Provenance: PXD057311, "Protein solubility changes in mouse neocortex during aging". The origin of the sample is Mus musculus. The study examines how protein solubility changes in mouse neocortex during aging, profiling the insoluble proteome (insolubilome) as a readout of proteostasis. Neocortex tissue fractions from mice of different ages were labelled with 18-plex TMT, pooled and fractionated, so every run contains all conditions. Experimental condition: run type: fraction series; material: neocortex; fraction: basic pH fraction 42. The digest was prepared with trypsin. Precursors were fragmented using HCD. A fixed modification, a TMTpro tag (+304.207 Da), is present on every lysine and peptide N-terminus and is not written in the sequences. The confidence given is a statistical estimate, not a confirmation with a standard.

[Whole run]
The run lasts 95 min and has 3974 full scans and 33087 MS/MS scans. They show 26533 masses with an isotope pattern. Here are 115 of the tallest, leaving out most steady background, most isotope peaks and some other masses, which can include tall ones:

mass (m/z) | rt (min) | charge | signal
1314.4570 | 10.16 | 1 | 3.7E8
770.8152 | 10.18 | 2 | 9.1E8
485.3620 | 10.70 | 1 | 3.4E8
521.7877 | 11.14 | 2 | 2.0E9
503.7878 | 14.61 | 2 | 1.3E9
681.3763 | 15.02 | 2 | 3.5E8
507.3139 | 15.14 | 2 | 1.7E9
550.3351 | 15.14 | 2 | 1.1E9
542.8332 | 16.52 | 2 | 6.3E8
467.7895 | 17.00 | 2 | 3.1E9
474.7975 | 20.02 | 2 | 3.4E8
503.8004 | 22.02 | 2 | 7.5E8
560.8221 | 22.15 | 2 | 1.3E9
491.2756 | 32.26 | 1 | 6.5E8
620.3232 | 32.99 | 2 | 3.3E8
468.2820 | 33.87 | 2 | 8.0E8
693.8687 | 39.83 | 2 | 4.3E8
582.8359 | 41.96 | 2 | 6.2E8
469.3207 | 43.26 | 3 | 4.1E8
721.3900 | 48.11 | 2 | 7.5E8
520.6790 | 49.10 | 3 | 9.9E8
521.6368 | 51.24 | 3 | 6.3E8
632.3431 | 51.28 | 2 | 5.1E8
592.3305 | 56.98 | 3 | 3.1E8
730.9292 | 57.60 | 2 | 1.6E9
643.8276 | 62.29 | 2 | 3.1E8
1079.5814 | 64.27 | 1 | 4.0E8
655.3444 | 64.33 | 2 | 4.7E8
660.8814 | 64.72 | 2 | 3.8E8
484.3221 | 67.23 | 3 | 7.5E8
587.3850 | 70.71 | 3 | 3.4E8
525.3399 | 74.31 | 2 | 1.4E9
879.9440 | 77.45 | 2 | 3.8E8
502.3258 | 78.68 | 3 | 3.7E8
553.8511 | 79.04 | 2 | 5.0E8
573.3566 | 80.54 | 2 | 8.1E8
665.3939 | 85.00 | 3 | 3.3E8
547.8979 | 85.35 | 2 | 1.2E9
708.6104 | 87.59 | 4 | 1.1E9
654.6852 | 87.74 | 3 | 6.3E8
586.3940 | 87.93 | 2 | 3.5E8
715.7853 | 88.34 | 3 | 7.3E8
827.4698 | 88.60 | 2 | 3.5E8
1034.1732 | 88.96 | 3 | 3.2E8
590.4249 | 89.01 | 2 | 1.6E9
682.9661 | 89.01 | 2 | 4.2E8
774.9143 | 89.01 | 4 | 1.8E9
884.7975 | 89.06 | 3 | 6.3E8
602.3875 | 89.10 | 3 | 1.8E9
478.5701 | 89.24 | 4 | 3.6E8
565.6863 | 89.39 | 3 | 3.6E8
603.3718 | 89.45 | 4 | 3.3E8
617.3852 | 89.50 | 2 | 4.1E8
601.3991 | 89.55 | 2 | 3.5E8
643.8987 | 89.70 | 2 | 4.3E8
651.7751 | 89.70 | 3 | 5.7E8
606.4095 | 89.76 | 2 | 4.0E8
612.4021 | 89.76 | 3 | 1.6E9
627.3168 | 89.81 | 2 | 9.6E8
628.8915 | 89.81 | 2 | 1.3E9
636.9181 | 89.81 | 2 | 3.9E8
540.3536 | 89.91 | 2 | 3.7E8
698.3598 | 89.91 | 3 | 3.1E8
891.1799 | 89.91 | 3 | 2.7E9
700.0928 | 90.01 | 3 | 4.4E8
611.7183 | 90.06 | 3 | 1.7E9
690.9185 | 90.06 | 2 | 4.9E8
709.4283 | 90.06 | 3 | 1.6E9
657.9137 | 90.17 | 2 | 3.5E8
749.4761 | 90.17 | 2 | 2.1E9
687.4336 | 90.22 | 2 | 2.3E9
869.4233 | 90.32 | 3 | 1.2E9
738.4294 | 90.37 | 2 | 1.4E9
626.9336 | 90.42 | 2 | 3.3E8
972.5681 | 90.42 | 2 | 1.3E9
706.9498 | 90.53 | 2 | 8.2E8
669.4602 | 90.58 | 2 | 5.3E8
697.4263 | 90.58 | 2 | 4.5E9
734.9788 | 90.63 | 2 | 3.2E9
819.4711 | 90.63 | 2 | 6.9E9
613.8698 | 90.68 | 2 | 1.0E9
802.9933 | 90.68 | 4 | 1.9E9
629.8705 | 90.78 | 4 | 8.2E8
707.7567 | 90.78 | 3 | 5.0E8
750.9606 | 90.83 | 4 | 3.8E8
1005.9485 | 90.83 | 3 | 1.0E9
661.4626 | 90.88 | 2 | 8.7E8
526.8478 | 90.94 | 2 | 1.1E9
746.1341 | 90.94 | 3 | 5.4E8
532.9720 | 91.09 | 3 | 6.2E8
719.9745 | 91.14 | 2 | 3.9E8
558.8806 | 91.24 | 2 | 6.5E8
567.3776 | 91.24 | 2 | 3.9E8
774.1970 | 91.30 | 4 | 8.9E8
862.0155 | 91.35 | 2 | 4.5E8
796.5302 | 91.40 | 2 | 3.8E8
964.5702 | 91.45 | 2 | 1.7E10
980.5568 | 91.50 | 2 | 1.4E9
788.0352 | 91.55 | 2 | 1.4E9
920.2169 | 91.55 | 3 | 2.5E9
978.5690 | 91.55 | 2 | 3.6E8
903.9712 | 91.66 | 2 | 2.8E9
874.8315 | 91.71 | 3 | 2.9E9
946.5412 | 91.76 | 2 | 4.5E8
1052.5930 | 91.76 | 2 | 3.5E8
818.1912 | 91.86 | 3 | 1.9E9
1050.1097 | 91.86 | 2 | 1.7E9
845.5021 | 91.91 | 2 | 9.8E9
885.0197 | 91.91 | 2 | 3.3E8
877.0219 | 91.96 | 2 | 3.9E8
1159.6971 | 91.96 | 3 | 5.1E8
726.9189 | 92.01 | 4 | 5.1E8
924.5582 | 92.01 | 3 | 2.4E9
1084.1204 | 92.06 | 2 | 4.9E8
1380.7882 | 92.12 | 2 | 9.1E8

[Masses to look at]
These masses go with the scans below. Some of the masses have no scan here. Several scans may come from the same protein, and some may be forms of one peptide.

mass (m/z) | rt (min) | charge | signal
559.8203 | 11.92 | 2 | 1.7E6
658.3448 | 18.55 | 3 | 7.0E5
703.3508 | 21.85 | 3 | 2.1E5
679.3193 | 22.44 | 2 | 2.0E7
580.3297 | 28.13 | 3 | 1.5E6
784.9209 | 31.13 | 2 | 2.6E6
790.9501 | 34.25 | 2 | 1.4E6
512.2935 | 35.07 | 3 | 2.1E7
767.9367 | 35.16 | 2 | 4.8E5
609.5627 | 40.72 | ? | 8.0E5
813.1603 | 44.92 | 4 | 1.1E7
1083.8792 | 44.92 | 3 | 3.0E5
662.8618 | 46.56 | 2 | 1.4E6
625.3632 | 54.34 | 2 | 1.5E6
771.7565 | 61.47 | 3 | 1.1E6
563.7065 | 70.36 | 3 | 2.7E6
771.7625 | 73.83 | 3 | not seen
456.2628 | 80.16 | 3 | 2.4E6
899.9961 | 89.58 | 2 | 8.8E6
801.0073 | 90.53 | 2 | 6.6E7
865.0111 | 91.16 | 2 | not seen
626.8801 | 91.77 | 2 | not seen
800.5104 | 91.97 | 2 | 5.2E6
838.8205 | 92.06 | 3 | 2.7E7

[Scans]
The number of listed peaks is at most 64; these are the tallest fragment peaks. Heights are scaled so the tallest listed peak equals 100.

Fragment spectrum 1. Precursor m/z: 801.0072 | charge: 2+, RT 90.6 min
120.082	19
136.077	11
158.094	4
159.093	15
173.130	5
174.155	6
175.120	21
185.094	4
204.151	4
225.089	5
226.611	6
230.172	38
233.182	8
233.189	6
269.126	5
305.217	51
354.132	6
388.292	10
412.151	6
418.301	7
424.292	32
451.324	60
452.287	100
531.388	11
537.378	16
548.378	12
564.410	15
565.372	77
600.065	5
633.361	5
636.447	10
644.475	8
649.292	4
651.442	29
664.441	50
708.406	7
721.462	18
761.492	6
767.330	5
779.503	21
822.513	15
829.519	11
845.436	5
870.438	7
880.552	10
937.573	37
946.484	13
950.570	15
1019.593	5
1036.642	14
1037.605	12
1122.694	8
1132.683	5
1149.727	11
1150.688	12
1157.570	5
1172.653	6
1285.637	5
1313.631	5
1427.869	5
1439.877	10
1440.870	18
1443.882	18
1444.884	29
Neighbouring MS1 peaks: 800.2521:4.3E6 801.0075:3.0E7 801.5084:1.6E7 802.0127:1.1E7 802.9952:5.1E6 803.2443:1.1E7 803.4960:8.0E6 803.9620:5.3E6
Fragment ions: 120.08 (immonium F), 305.22 (cleaved tag), 424.29 (a1), 451.32 (y1), 452.29 (b1), 537.38 (a2), 564.41 (y2), 565.37 (b2), 636.45 (a3), 651.44 (y3), 664.44 (b3), 721.46 (b4), 761.49 (y4-H2O), 779.50 (y4), 822.51 (b5), 880.55 (y5), 937.57 (y6), 950.57 (b6), 1019.59 (b7-H2O), 1036.64 (y7), 1037.61 (b7), 1122.69 (a8), 1132.68 (b8-H2O), 1149.73 (y8), 1150.69 (b8)
Top hit: FLVGTQSLK (0.99)

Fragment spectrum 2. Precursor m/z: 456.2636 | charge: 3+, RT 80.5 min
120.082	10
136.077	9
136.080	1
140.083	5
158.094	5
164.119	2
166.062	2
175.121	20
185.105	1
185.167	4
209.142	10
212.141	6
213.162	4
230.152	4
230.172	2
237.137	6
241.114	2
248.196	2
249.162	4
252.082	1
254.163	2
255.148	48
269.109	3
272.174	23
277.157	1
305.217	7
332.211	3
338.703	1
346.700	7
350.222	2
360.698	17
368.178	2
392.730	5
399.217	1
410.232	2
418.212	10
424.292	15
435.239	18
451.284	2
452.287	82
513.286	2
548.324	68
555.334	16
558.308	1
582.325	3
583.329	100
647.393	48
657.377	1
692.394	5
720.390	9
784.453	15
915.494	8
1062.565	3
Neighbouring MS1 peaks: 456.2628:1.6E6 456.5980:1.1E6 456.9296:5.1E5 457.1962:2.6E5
Fragment ions: 120.08 (immonium F), 136.08 (immonium Y), 158.09 (y1-NH3), 175.12 (y1), 185.17 (internal VL-CO), 209.14 (internal HV-CO), 213.16 (internal VL), 237.14 (internal HV), 241.11 (internal MH-CO), 249.16 (internal LY-CO), 254.16 (y2-H2O), 255.15 (y2-NH3), 269.11 (internal MH), 272.17 (y2), 277.16 (internal LY), 305.22 (cleaved tag), 350.22 (internal HVL), 360.70 (b3++), 368.18 (internal MHV), 392.73 (y6++), 410.23 (b4++), 418.21 (y3-NH3), 424.29 (a1), 435.24 (y3), 452.29 (b1), 513.29 (internal HVLY), 548.32 (y4), 555.33 (a2), 583.33 (b2), 647.39 (y5), 692.39 (a3), 720.39 (b3), 784.45 (y6), 915.49 (y7)
Top hit: FMHVLYPR (0.99)

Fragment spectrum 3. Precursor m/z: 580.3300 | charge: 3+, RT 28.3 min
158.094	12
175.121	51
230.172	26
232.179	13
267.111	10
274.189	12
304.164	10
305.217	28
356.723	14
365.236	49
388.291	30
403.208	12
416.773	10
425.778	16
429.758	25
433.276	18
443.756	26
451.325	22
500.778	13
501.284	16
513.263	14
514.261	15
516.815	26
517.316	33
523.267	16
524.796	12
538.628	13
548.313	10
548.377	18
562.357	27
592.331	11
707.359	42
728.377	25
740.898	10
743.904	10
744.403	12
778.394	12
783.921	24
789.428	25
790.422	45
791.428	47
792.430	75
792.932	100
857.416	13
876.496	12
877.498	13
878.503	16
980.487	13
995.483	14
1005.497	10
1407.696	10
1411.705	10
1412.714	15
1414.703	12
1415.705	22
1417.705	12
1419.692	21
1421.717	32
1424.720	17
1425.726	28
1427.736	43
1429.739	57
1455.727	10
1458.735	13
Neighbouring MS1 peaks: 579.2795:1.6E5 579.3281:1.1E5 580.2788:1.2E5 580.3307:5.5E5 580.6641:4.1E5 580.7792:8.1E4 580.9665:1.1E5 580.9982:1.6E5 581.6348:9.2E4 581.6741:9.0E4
Fragment ions: 305.22 (cleaved tag), 416.77 (y4++), 516.82 (y6++), 517.32 (y6++ 13C), 523.27 (b7-H2O++), 548.38 (y2), 592.33 (b3), 707.36 (b4), 778.39 (b5)
Top hit: SAEDAERQKP (0.90)

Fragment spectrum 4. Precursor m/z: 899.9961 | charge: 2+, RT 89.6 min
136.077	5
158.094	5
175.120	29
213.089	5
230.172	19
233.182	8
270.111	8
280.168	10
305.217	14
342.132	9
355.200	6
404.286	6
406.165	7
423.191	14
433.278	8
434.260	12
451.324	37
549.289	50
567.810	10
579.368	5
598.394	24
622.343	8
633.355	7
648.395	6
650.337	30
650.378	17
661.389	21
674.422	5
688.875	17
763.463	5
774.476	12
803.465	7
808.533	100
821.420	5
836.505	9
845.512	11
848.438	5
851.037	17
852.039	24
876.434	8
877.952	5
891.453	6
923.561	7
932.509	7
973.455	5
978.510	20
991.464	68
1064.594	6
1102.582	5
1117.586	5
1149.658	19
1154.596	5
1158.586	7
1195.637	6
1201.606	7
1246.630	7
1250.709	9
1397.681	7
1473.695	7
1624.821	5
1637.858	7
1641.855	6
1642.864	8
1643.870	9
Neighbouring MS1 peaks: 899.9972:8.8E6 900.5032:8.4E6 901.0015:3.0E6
Fragment ions: 213.09 (internal DP), 305.22 (cleaved tag), 342.13 (internal PED), 434.26 (b1), 451.32 (y1), 549.29 (b2), 598.39 (y2), 622.34 (a3), 650.34 (b3), 808.53 (y4), 848.44 (a5), 876.43 (b5), 923.56 (y5), 973.46 (b6-H2O), 991.46 (b6), 1149.66 (y7), 1201.61 (b8), 1250.71 (y8)
Top hit: EDTPEDPLFK (0.99)

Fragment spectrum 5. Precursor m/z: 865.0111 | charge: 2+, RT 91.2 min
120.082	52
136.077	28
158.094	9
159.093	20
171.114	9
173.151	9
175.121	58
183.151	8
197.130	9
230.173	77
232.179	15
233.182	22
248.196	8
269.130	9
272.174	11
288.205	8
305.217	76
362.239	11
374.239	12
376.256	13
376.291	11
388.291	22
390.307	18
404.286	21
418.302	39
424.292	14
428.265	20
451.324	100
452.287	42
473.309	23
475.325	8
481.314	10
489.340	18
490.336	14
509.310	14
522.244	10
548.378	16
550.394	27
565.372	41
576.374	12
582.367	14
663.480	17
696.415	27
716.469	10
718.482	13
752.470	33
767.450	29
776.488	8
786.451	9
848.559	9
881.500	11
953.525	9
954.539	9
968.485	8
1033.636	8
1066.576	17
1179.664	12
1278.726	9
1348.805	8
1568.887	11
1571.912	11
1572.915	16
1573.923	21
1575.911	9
Fragment ions: 159.09 (immonium W), 305.22 (cleaved tag), 390.31 (a1), 418.30 (b1), 451.32 (y1), 489.34 (b2), 548.38 (a3), 576.37 (b3), 582.37 (y2), 767.45 (y4), 776.49 (b5), 953.53 (y5)
Top hit: IASLSWGQMK (0.99)

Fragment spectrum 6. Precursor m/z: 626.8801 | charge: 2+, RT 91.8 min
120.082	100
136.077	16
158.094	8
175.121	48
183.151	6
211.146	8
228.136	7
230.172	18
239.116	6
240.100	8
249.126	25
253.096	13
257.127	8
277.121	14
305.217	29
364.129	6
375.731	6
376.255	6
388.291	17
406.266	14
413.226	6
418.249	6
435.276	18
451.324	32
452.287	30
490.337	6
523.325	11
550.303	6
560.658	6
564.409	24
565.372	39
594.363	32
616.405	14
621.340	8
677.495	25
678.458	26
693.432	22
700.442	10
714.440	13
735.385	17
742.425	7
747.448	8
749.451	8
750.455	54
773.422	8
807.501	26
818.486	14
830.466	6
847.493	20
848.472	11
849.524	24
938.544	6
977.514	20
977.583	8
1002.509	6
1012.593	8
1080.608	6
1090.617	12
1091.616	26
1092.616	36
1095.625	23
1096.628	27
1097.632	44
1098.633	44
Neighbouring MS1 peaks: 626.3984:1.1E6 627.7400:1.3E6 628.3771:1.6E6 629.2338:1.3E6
Fragment ions: 120.08 (immonium F), 158.09 (y1-NH3), 175.12 (y1), 305.22 (cleaved tag), 406.27 (b1), 413.23 (internal PLMA), 418.25 (y3-NH3), 435.28 (y3), 616.41 (b3), 747.45 (b4), 818.49 (b5), 830.47 (y7-NH3), 847.49 (y7)
Top hit: TPLMAFLR (0.99)

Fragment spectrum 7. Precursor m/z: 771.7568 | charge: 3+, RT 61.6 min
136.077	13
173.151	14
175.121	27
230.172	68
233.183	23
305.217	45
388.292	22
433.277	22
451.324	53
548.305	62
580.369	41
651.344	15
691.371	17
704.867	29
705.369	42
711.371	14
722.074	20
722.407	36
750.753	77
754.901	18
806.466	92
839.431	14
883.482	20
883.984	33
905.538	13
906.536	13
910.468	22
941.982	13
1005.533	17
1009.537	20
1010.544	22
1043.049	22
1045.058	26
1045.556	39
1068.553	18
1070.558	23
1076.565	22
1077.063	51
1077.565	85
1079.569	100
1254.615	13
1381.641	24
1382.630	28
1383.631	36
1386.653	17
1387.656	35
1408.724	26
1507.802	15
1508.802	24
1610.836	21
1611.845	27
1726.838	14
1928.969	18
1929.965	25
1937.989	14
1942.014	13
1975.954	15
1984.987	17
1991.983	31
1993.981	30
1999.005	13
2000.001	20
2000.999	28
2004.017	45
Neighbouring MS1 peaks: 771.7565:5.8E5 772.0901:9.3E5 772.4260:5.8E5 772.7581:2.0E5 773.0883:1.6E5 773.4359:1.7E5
Fragment ions: 136.08 (immonium Y), 305.22 (cleaved tag), 433.28 (b1), 451.32 (y1), 548.31 (b2), 580.37 (y2), 704.87 (b9++), 705.37 (b9++ 13C), 711.37 (b3), 806.47 (y4), 839.43 (b4), 883.48 (y12++), 883.98 (y12++ 13C), 905.54 (y5), 906.54 (y5 13C), 910.47 (b5), 1009.54 (b6), 1010.54 (b6 13C), 1408.72 (b9), 1507.80 (b10), 1508.80 (b10 13C)
Top hit: QDYQAVRNEVPEEK (0.99)

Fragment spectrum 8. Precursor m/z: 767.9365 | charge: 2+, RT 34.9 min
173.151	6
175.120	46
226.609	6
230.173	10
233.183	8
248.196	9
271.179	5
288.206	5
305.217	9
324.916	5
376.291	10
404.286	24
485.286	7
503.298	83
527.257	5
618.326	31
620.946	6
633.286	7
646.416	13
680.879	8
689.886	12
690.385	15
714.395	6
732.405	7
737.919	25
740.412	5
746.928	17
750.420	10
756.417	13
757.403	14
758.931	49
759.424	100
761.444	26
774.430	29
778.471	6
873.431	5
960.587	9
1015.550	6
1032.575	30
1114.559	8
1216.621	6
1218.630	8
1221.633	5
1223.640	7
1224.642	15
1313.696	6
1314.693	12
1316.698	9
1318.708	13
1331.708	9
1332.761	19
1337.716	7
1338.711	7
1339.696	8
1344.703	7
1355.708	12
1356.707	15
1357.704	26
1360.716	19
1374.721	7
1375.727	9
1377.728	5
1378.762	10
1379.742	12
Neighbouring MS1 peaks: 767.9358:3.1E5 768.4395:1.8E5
Fragment ions: 175.12 (y1), 271.18 (y2-NH3), 288.21 (y2), 305.22 (cleaved tag), 376.29 (a1), 404.29 (b1), 485.29 (y4-H2O), 503.30 (y4), 618.33 (y5), 646.42 (b3), 680.88 (b9++), 756.42 (y6-H2O), 757.40 (y6-NH3), 758.93 (p-H2O++), 759.42 (p-NH3++), 761.44 (b4), 774.43 (y6), 1015.55 (b6-NH3), 1032.58 (b6), 1114.56 (y9-NH3)
Top hit: VIEDRDSQLR (0.99)

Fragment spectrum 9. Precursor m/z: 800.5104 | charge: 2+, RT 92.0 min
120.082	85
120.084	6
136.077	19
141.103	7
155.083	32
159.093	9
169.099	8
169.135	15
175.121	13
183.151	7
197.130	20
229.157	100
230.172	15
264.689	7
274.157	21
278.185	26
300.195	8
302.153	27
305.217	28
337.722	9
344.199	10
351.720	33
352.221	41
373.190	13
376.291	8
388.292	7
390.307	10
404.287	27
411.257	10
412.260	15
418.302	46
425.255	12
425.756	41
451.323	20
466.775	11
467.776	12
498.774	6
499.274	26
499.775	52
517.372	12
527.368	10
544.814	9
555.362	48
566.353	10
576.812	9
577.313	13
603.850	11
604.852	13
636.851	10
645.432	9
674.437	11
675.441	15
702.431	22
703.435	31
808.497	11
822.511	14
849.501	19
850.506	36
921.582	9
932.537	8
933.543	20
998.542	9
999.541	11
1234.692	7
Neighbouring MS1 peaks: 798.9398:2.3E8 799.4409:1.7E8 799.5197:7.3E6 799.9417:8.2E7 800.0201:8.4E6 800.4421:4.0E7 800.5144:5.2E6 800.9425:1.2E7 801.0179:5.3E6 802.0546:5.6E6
Fragment ions: 136.08 (immonium Y), 305.22 (cleaved tag), 376.29 (a1), 404.29 (b1), 451.32 (y1), 517.37 (b2), 566.35 (y2), 645.43 (b3), 808.50 (b4), 921.58 (b5)
Top hit: VIQYLLDK (0.90)

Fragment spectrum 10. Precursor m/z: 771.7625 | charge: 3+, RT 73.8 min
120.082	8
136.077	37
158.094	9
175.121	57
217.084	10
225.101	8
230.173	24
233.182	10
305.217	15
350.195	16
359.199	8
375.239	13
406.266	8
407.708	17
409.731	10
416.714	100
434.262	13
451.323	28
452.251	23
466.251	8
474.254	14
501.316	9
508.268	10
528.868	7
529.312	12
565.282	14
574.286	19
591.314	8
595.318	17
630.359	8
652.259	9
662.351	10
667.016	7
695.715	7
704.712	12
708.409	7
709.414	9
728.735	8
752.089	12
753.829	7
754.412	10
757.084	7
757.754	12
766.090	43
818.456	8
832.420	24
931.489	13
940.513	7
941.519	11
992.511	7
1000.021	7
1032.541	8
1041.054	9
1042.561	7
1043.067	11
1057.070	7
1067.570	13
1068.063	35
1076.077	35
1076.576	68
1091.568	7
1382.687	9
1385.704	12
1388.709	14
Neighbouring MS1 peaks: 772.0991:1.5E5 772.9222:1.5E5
Fragment ions: 158.09 (y1-NH3), 175.12 (y1), 305.22 (cleaved tag), 375.24 (y3), 406.27 (a1), 409.73 (y7++), 434.26 (b1), 474.25 (y8++), 574.29 (y5-NH3), 591.31 (y5), 595.32 (y10++), 662.35 (y6), 766.09 (p-NH3+++), 818.46 (y7), 940.51 (y13++)
Top hit: EKEELEERASELSR (0.99)

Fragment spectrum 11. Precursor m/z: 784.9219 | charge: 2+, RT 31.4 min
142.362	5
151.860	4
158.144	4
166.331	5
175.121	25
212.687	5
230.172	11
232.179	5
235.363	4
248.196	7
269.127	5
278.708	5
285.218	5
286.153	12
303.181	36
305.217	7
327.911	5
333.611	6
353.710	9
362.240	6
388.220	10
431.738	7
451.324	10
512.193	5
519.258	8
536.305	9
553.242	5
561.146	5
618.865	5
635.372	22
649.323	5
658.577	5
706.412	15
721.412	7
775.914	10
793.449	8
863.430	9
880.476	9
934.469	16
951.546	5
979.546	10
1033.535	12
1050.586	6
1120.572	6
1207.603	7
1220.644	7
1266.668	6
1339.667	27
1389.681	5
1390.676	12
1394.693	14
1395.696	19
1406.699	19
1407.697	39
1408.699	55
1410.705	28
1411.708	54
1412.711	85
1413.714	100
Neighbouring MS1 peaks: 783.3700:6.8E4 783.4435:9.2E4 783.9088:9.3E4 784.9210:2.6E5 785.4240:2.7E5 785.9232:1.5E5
Fragment ions: 175.12 (y1), 286.15 (y2-NH3), 303.18 (y2), 305.22 (cleaved tag), 362.24 (b1), 519.26 (y4), 536.31 (b3), 635.37 (b4), 706.41 (b5), 775.91 (p-H2O++), 793.45 (b6), 863.43 (y8), 880.48 (b7), 934.47 (y9), 951.55 (a8), 979.55 (b8), 1033.54 (y10), 1050.59 (b9), 1120.57 (y11), 1207.60 (y12), 1266.67 (b11)
Top hit: GSSVASSVASEQR (0.99)

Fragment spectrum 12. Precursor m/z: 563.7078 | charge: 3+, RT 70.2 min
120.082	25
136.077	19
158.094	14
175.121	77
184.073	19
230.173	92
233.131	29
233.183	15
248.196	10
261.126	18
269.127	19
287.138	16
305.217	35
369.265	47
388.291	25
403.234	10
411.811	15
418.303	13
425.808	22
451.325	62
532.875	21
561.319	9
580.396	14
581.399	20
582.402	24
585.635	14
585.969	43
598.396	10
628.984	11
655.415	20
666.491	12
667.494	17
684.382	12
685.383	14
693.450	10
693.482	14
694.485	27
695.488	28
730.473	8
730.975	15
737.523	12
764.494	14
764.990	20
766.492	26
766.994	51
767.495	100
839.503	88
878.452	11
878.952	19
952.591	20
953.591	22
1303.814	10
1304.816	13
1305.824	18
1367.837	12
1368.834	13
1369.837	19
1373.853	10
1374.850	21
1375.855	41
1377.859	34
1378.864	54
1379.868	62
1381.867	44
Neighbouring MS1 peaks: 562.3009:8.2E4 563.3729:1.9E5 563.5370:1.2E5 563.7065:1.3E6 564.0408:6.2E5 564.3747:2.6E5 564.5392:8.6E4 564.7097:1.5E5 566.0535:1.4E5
Fragment ions: 120.08 (immonium F), 305.22 (cleaved tag), 369.27 (b1++), 425.81 (b2++), 451.33 (y1), 598.40 (y2), 655.42 (y3), 737.52 (b1), 839.50 (y5), 952.59 (y6), 953.59 (y6 13C)
Top hit: KLPSGFK (0.99)

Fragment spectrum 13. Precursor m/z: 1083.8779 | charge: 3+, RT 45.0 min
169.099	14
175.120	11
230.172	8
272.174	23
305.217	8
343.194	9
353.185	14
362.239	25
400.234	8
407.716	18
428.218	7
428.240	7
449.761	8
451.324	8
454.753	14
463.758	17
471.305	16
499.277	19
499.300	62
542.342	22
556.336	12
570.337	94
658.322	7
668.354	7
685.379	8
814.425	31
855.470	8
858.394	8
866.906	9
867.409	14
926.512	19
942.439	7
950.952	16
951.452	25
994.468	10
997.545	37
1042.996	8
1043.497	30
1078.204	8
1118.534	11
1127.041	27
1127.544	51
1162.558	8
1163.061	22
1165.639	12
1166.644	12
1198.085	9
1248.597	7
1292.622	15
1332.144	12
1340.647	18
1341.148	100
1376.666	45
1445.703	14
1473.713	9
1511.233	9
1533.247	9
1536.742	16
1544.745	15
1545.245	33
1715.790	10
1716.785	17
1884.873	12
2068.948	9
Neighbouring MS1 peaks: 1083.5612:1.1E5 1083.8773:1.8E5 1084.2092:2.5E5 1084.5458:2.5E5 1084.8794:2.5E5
Fragment ions: 169.10 (internal AP), 175.12 (y1), 272.17 (y2), 305.22 (cleaved tag), 343.19 (y5++), 353.19 (internal PAPS), 362.24 (b1), 400.23 (y3), 407.72 (y6++), 428.22 (internal PSTAA), 428.24 (b6++), 454.75 (b7-H2O++), 463.76 (b7++), 471.31 (a2), 499.28 (b8++), 499.30 (b2), 542.34 (a3), 556.34 (y4), 570.34 (b3), 668.35 (y5-NH3), 685.38 (y5), 814.43 (y6), 855.47 (b6), 858.39 (y15-NH3++), 866.91 (y15++), 867.41 (y15++ 13C), 926.51 (b7), 942.44 (y17-NH3++), 950.95 (y17++), 951.45 (y17++ 13C), 994.47 (y18++), 997.55 (b8), 1043.00 (y19++), 1078.20 (p-NH3+++), 1118.53 (y21-NH3++), 1127.04 (y21++), 1127.54 (y21++ 13C), 1162.56 (y22++), 1163.06 (y22++ 13C), 1165.64 (b10), 1166.64 (b10 13C), 1198.09 (y23++), 1248.60 (y24++), 1332.14 (y26-NH3++), 1340.65 (y26++), 1715.79 (y15-NH3), 1716.79 (y15-NH3 13C)
Top hit: GHAPSTAAPAPSPAPMSSSVQSDEERQPR (0.99)

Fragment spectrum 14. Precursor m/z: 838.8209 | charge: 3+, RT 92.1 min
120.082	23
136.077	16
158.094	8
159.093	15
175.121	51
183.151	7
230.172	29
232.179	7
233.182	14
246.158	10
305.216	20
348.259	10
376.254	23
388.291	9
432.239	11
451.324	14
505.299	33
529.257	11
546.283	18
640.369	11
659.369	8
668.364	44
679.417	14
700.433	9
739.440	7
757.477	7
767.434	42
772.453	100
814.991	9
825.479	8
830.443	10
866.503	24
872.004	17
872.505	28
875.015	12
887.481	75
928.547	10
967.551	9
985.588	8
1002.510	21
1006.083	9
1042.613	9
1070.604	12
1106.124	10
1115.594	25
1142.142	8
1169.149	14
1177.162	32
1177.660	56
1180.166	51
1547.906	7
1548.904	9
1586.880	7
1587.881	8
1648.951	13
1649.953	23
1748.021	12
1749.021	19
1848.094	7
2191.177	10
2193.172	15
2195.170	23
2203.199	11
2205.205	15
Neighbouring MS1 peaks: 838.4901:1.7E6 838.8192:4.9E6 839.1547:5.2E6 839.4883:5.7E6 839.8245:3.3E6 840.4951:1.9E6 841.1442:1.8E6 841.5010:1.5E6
Fragment ions: 136.08 (immonium Y), 158.09 (y1-NH3), 159.09 (immonium W), 175.12 (y1), 246.16 (y2), 305.22 (cleaved tag), 348.26 (a1), 376.25 (b1), 432.24 (y3), 505.30 (b2), 529.26 (y4-NH3), 546.28 (y4), 640.37 (a3), 659.37 (y5), 668.36 (b3), 700.43 (b7++), 739.44 (a4), 767.43 (b4), 772.45 (y6), 866.50 (b5), 872.00 (b10++), 872.51 (b10++ 13C), 887.48 (y7), 928.55 (b11++), 967.55 (b6), 1002.51 (y8), 1115.59 (y9), 1547.91 (y10), 1548.90 (y10 13C), 1648.95 (y11), 1649.95 (y11 13C), 1748.02 (y12), 1749.02 (y12 13C)
Top hit: AEYVVTKLDDLINWAR (0.99)

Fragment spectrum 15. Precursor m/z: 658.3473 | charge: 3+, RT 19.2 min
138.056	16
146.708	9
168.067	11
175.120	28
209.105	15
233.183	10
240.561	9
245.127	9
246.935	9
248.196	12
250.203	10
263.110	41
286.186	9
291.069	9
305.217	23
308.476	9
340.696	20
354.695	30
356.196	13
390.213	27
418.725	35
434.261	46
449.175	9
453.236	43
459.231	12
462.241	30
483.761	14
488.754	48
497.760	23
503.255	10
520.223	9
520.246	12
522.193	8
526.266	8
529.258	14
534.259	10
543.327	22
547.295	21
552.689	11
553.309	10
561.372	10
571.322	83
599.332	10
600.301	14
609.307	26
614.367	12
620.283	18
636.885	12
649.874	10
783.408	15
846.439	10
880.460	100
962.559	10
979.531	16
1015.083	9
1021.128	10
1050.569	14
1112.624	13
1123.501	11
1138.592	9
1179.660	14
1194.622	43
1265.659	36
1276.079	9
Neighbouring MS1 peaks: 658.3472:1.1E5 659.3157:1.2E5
Fragment ions: 175.12 (y1), 209.11 (internal HA), 245.13 (y2-NH3), 305.22 (cleaved tag), 354.70 (b3++), 390.21 (b4++), 418.73 (b5++), 434.26 (b1), 453.24 (b6-H2O++), 462.24 (b6++), 488.75 (b7-H2O++), 497.76 (b7++), 520.25 (internal PSTYA), 543.33 (a2), 547.30 (b8++), 553.31 (b2-H2O), 571.32 (b2), 783.41 (y7), 880.46 (y8), 979.53 (y9), 1050.57 (y10), 1194.62 (y12), 1265.66 (y13)
Top hit: EHHAGSAVPSTYAVSR (0.99)

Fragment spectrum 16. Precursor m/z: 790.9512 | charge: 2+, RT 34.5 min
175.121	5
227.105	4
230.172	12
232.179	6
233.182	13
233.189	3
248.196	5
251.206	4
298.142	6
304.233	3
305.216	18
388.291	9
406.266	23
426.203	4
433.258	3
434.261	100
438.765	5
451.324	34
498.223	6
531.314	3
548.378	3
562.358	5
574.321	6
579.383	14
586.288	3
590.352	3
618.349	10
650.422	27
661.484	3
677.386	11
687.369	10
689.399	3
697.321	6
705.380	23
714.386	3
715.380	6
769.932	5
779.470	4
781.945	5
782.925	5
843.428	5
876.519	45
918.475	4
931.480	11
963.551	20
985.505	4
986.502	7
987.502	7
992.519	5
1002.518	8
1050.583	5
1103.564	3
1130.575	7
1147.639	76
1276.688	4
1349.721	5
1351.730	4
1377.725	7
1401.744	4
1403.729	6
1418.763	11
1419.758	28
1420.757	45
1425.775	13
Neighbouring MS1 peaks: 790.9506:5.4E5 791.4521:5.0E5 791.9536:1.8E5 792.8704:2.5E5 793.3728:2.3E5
Fragment ions: 227.11 (internal PE), 298.14 (internal PEA), 305.22 (cleaved tag), 406.27 (a1), 426.20 (internal PEAQ), 434.26 (b1), 438.77 (y5++), 451.32 (y1), 498.22 (internal PSSPE), 531.31 (b2), 562.36 (y2-NH3), 574.32 (y8++), 579.38 (y2), 590.35 (a3), 618.35 (b3), 650.42 (y3), 677.39 (a4), 687.37 (b4-H2O), 705.38 (b4), 779.47 (y4), 781.95 (p-H2O++), 876.52 (y5), 931.48 (b6), 963.55 (y6), 1002.52 (b7), 1050.58 (y7), 1130.58 (b8), 1147.64 (y8)
Top hit: EPSSPEAQK (0.99)

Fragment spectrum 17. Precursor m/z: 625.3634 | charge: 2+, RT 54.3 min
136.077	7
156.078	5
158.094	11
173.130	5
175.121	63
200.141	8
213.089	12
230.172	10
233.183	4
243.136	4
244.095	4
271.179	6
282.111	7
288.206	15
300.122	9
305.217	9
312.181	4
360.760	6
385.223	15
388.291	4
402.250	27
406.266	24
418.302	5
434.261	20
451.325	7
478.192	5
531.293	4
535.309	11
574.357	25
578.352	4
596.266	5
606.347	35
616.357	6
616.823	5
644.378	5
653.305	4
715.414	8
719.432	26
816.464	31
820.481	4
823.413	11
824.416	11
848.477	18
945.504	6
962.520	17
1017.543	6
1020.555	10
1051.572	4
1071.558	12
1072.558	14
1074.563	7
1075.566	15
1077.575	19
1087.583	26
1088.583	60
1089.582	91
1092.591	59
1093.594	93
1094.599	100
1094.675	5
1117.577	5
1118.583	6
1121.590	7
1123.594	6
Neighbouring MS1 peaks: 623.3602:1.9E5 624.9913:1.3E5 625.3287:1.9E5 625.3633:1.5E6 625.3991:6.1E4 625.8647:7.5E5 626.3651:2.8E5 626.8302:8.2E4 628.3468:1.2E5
Fragment ions: 158.09 (y1-NH3), 175.12 (y1), 271.18 (y2-NH3), 288.21 (y2), 305.22 (cleaved tag), 385.22 (y3-NH3), 402.25 (y3), 406.27 (a1), 434.26 (b1), 531.29 (y4), 535.31 (b2), 578.35 (a3), 606.35 (b3), 616.36 (p-H2O++), 644.38 (y5), 715.41 (y6), 719.43 (b4), 816.46 (y7), 820.48 (a5), 848.48 (b5), 962.52 (b6)
Top hit: ETALENIR (0.99)

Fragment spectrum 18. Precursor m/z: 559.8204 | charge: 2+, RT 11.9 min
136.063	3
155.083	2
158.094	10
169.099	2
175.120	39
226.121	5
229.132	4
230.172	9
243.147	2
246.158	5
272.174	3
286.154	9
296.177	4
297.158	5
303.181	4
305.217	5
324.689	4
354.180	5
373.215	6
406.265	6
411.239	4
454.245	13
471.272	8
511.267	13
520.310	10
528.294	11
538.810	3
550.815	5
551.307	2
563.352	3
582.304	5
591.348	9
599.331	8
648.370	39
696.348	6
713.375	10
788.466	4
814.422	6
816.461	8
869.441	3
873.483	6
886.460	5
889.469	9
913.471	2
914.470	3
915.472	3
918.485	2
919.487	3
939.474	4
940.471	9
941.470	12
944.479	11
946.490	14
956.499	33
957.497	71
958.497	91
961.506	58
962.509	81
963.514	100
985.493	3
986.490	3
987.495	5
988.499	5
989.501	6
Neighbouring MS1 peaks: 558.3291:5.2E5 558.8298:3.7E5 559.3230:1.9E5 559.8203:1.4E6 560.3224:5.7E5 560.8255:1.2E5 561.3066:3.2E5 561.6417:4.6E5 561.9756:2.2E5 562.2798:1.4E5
Fragment ions: 158.09 (y1-NH3), 175.12 (y1), 226.12 (internal AGP), 229.13 (y2-NH3), 246.16 (y2), 286.15 (y3-NH3), 297.16 (internal AGPA), 303.18 (y3), 305.22 (cleaved tag), 406.27 (b1), 454.25 (y5-NH3), 471.27 (y5), 511.27 (y6-NH3), 520.31 (b2), 528.29 (y6), 550.82 (p-H2O++), 551.31 (p-NH3++), 563.35 (a3), 582.30 (y7-NH3), 591.35 (b3), 599.33 (y7), 648.37 (b4), 696.35 (y8-NH3), 713.38 (y8), 788.47 (a6), 816.46 (b6), 873.48 (b7)
Top hit: TNAGPAGAR (0.99)

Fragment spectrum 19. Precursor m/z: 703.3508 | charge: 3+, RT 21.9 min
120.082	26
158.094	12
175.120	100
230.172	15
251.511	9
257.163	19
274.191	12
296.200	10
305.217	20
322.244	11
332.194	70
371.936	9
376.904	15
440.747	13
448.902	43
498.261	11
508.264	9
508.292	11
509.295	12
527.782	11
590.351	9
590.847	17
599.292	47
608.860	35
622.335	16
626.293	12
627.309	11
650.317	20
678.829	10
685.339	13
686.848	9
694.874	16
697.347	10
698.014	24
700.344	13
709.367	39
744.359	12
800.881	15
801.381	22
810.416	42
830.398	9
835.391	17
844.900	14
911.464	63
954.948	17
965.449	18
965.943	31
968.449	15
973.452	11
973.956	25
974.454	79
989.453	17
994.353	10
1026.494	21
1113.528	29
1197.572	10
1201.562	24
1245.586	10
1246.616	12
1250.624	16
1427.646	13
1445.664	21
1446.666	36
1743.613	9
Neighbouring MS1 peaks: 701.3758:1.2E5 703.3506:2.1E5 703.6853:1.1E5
Fragment ions: 120.08 (immonium F), 158.09 (y1-NH3), 175.12 (y1), 257.16 (y2-NH3), 274.19 (y2), 305.22 (cleaved tag), 332.19 (b3++), 498.26 (b7++), 508.29 (y4), 599.29 (b9++), 622.34 (y5), 697.35 (p-H2O+++), 700.34 (b11++), 709.37 (y6), 800.88 (b13++), 801.38 (b13++ 13C), 810.42 (y7), 835.39 (b14-H2O++), 911.46 (y8), 1026.49 (y9), 1113.53 (y10), 1197.57 (b9), 1427.65 (y14-H2O), 1445.66 (y14), 1446.67 (y14 13C)
Top hit: RSDGSTSSDTTSNSFVR (0.99)

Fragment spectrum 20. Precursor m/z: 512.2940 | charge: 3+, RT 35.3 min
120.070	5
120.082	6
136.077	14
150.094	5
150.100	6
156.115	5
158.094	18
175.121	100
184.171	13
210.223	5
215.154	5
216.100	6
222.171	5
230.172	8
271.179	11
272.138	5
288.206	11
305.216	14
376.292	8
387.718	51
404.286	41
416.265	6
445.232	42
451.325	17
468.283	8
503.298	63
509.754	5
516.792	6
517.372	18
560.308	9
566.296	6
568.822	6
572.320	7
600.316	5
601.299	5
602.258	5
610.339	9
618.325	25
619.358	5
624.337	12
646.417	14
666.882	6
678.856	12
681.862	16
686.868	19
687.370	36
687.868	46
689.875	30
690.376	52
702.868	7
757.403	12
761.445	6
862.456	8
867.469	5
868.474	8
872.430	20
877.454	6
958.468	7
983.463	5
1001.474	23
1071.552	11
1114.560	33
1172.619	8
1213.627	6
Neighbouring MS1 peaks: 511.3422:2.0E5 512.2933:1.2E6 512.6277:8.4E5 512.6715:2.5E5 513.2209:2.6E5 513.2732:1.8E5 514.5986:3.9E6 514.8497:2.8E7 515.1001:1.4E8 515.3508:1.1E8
Same neutral mass as scan 8, at another charge and at about the same time. Shared peaks include scan 8's b1, b3, b4, y1, y2, y4 and y5.
Fragment ions: 158.09 (y1-NH3), 175.12 (y1), 216.10 (internal SQ), 271.18 (y2-NH3), 272.14 (internal DR), 288.21 (y2), 305.22 (cleaved tag), 376.29 (a1), 387.72 (y6++), 404.29 (b1), 416.27 (y3), 445.23 (y7++), 503.30 (y4), 509.75 (y8++), 516.79 (b6++), 517.37 (b2), 560.31 (b7++), 566.30 (y9++), 600.32 (y5-H2O), 601.30 (y5-NH3), 618.33 (y5), 624.34 (b8++), 646.42 (b3), 757.40 (y6-NH3), 761.45 (b4), 872.43 (y7-NH3), 1001.47 (y8-NH3), 1114.56 (y9-NH3)
Top hit: VIEDRDSQLR (0.99)

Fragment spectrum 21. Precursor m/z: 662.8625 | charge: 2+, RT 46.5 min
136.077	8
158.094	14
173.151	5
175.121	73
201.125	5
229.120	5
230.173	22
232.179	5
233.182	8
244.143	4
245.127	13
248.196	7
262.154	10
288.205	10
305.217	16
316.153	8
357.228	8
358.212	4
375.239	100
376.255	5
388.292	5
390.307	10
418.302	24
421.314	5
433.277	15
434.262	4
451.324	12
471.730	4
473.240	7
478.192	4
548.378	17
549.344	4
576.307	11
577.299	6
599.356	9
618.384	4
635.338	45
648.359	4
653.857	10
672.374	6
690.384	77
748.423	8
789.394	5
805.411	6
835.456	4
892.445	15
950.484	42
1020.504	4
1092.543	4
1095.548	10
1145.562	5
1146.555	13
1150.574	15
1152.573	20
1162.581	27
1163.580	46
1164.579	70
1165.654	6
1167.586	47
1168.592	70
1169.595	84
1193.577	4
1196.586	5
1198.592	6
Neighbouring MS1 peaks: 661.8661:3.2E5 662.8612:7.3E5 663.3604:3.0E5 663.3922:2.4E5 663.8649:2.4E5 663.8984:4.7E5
Fragment ions: 158.09 (y1-NH3), 175.12 (y1), 201.13 (internal LS), 229.12 (internal DL), 244.14 (y2-H2O), 245.13 (y2-NH3), 262.15 (y2), 305.22 (cleaved tag), 316.15 (internal SDL), 357.23 (y3-H2O), 358.21 (y3-NH3), 375.24 (y3), 433.28 (b1), 473.24 (y4-NH3), 577.30 (y5), 635.34 (b3), 653.86 (p-H2O++), 672.37 (y6-H2O), 690.38 (y6), 748.42 (b4), 805.41 (y7), 835.46 (b5), 892.45 (y8), 950.48 (b6)
Top hit: QSDLSDLSR (0.99)

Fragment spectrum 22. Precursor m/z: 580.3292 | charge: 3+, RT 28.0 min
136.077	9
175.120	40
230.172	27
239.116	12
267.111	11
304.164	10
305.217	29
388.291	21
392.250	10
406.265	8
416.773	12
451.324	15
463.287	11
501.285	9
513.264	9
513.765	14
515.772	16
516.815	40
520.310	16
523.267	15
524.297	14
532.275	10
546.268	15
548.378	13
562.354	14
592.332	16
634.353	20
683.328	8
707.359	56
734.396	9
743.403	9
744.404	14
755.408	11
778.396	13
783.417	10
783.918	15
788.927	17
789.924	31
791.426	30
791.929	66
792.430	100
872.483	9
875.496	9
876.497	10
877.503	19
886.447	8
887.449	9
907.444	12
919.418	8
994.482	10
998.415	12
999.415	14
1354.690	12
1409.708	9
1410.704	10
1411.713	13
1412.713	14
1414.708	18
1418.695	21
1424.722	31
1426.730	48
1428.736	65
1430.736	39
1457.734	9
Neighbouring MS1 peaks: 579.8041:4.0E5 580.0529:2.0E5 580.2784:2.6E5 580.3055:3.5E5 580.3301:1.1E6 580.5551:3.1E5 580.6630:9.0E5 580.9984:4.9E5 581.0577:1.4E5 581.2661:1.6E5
Same precursor as scan 3 and at about the same time. Recurring here: that scan's b3, b4, b5, y2, y4++ and y6++.
Fragment ions: 305.22 (cleaved tag), 392.25 (b1), 416.77 (y4++), 463.29 (b2), 516.82 (y6++), 523.27 (b7-H2O++), 532.28 (b7++), 548.38 (y2), 592.33 (b3), 707.36 (b4), 778.40 (b5), 907.44 (b6)
Top hit: SAEDAERQKP (0.99)

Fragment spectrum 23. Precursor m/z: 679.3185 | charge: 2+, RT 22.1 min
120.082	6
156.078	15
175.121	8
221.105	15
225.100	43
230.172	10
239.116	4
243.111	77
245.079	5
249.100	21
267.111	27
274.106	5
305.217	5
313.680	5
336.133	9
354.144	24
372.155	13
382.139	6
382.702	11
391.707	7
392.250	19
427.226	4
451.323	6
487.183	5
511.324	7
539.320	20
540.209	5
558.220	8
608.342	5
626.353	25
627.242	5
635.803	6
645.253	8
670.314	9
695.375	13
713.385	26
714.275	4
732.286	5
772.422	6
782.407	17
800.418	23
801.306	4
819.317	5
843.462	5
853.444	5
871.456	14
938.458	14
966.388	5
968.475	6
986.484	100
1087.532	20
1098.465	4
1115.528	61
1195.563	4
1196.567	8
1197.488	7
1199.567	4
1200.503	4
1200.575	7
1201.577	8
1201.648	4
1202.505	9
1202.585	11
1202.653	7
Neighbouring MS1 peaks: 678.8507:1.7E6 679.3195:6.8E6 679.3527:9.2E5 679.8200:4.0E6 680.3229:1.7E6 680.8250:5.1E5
Fragment ions: 120.08 (immonium F), 225.10 (y2-H2O), 239.12 (internal EH-CO), 243.11 (y2), 245.08 (internal DE), 249.10 (internal EH-H2O), 267.11 (internal EH), 274.11 (internal SAD), 305.22 (cleaved tag), 354.14 (y3-H2O), 372.16 (y3), 382.14 (internal DEH), 392.25 (b1), 487.18 (y4), 511.32 (a2), 539.32 (b2), 540.21 (y5-H2O), 558.22 (y5), 608.34 (b3-H2O), 626.35 (b3), 627.24 (y6-H2O), 645.25 (y6), 670.31 (p-H2O++), 695.38 (b4-H2O), 713.39 (b4), 714.28 (y7-H2O), 732.29 (y7), 772.42 (a5), 782.41 (b5-H2O), 800.42 (b5), 801.31 (y8-H2O), 819.32 (y8), 843.46 (a6), 853.44 (b6-H2O), 871.46 (b6), 966.39 (y9), 968.48 (b7-H2O), 986.48 (b7), 1087.53 (a8), 1115.53 (b8)
Top hit: SFSSSADEHS (0.99)

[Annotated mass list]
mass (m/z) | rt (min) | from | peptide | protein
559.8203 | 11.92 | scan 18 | TNAGPAGAR | Rasgrf2
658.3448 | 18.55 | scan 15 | EHHAGSAVPSTYAVSR | Fbxo41
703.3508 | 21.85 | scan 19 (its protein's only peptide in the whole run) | RSDGSTSSDTTSNSFVR | Cacnb1 (rests on one peptide)
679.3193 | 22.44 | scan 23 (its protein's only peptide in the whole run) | SFSSSADEHS | Sgtb (rests on one peptide)
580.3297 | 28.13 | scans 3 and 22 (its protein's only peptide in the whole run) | SAEDAERQKP | Ddi2 (rests on one peptide)
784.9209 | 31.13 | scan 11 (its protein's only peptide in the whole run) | GSSVASSVASEQR | Tecpr2 (rests on one peptide)
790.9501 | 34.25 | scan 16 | EPSSPEAQK | Fbxo41
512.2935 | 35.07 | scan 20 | VIEDRDSQLR | Nup93
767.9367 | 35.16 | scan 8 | VIEDRDSQLR | Nup93
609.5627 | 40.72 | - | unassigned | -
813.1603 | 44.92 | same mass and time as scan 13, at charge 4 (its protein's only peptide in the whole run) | GHAPSTAAPAPSPAPMSSSVQSDEERQPR | Tmem163 (rests on one peptide)
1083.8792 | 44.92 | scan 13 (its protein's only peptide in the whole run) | GHAPSTAAPAPSPAPMSSSVQSDEERQPR | Tmem163 (rests on one peptide)
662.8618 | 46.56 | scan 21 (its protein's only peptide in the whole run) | QSDLSDLSR | Ankrd27 (rests on one peptide)
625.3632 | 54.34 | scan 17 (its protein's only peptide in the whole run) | ETALENIR | Sesn1 (rests on one peptide)
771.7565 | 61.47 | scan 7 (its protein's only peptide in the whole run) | QDYQAVRNEVPEEK | Atp2b4 (rests on one peptide)
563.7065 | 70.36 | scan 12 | KLPSGFK | Dido1
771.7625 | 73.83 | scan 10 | EKEELEERASELSR | Fbxo41
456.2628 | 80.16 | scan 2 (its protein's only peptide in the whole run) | FMHVLYPR | Yipf6 (rests on one peptide)
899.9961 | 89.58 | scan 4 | EDTPEDPLFK | Dhrs1
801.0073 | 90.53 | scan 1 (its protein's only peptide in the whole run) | FLVGTQSLK | Eipr1 (rests on one peptide)
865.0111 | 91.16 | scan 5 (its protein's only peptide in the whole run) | IASLSWGQMK | Aamdc (rests on one peptide)
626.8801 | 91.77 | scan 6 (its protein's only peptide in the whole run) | TPLMAFLR | Bcas1 (rests on one peptide)
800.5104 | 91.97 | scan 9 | VIQYLLDK | Rasgrf2
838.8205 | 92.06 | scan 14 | AEYVVTKLDDLINWAR | Ndufs7

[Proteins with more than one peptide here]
- Scans 9 and 18: 2 peptides of Ras-specific guanine nucleotide-releasing factor 2 (Rasgrf2, P70392). These scans cover residues 82-90 and 1160-1167 of its 1189 residues.
- Scans 10, 15 and 16: 3 peptides of F-box only protein 41 (Fbxo41, Q6NS60). These scans cover residues 259-272, 377-392 and 835-843 of its 873 residues.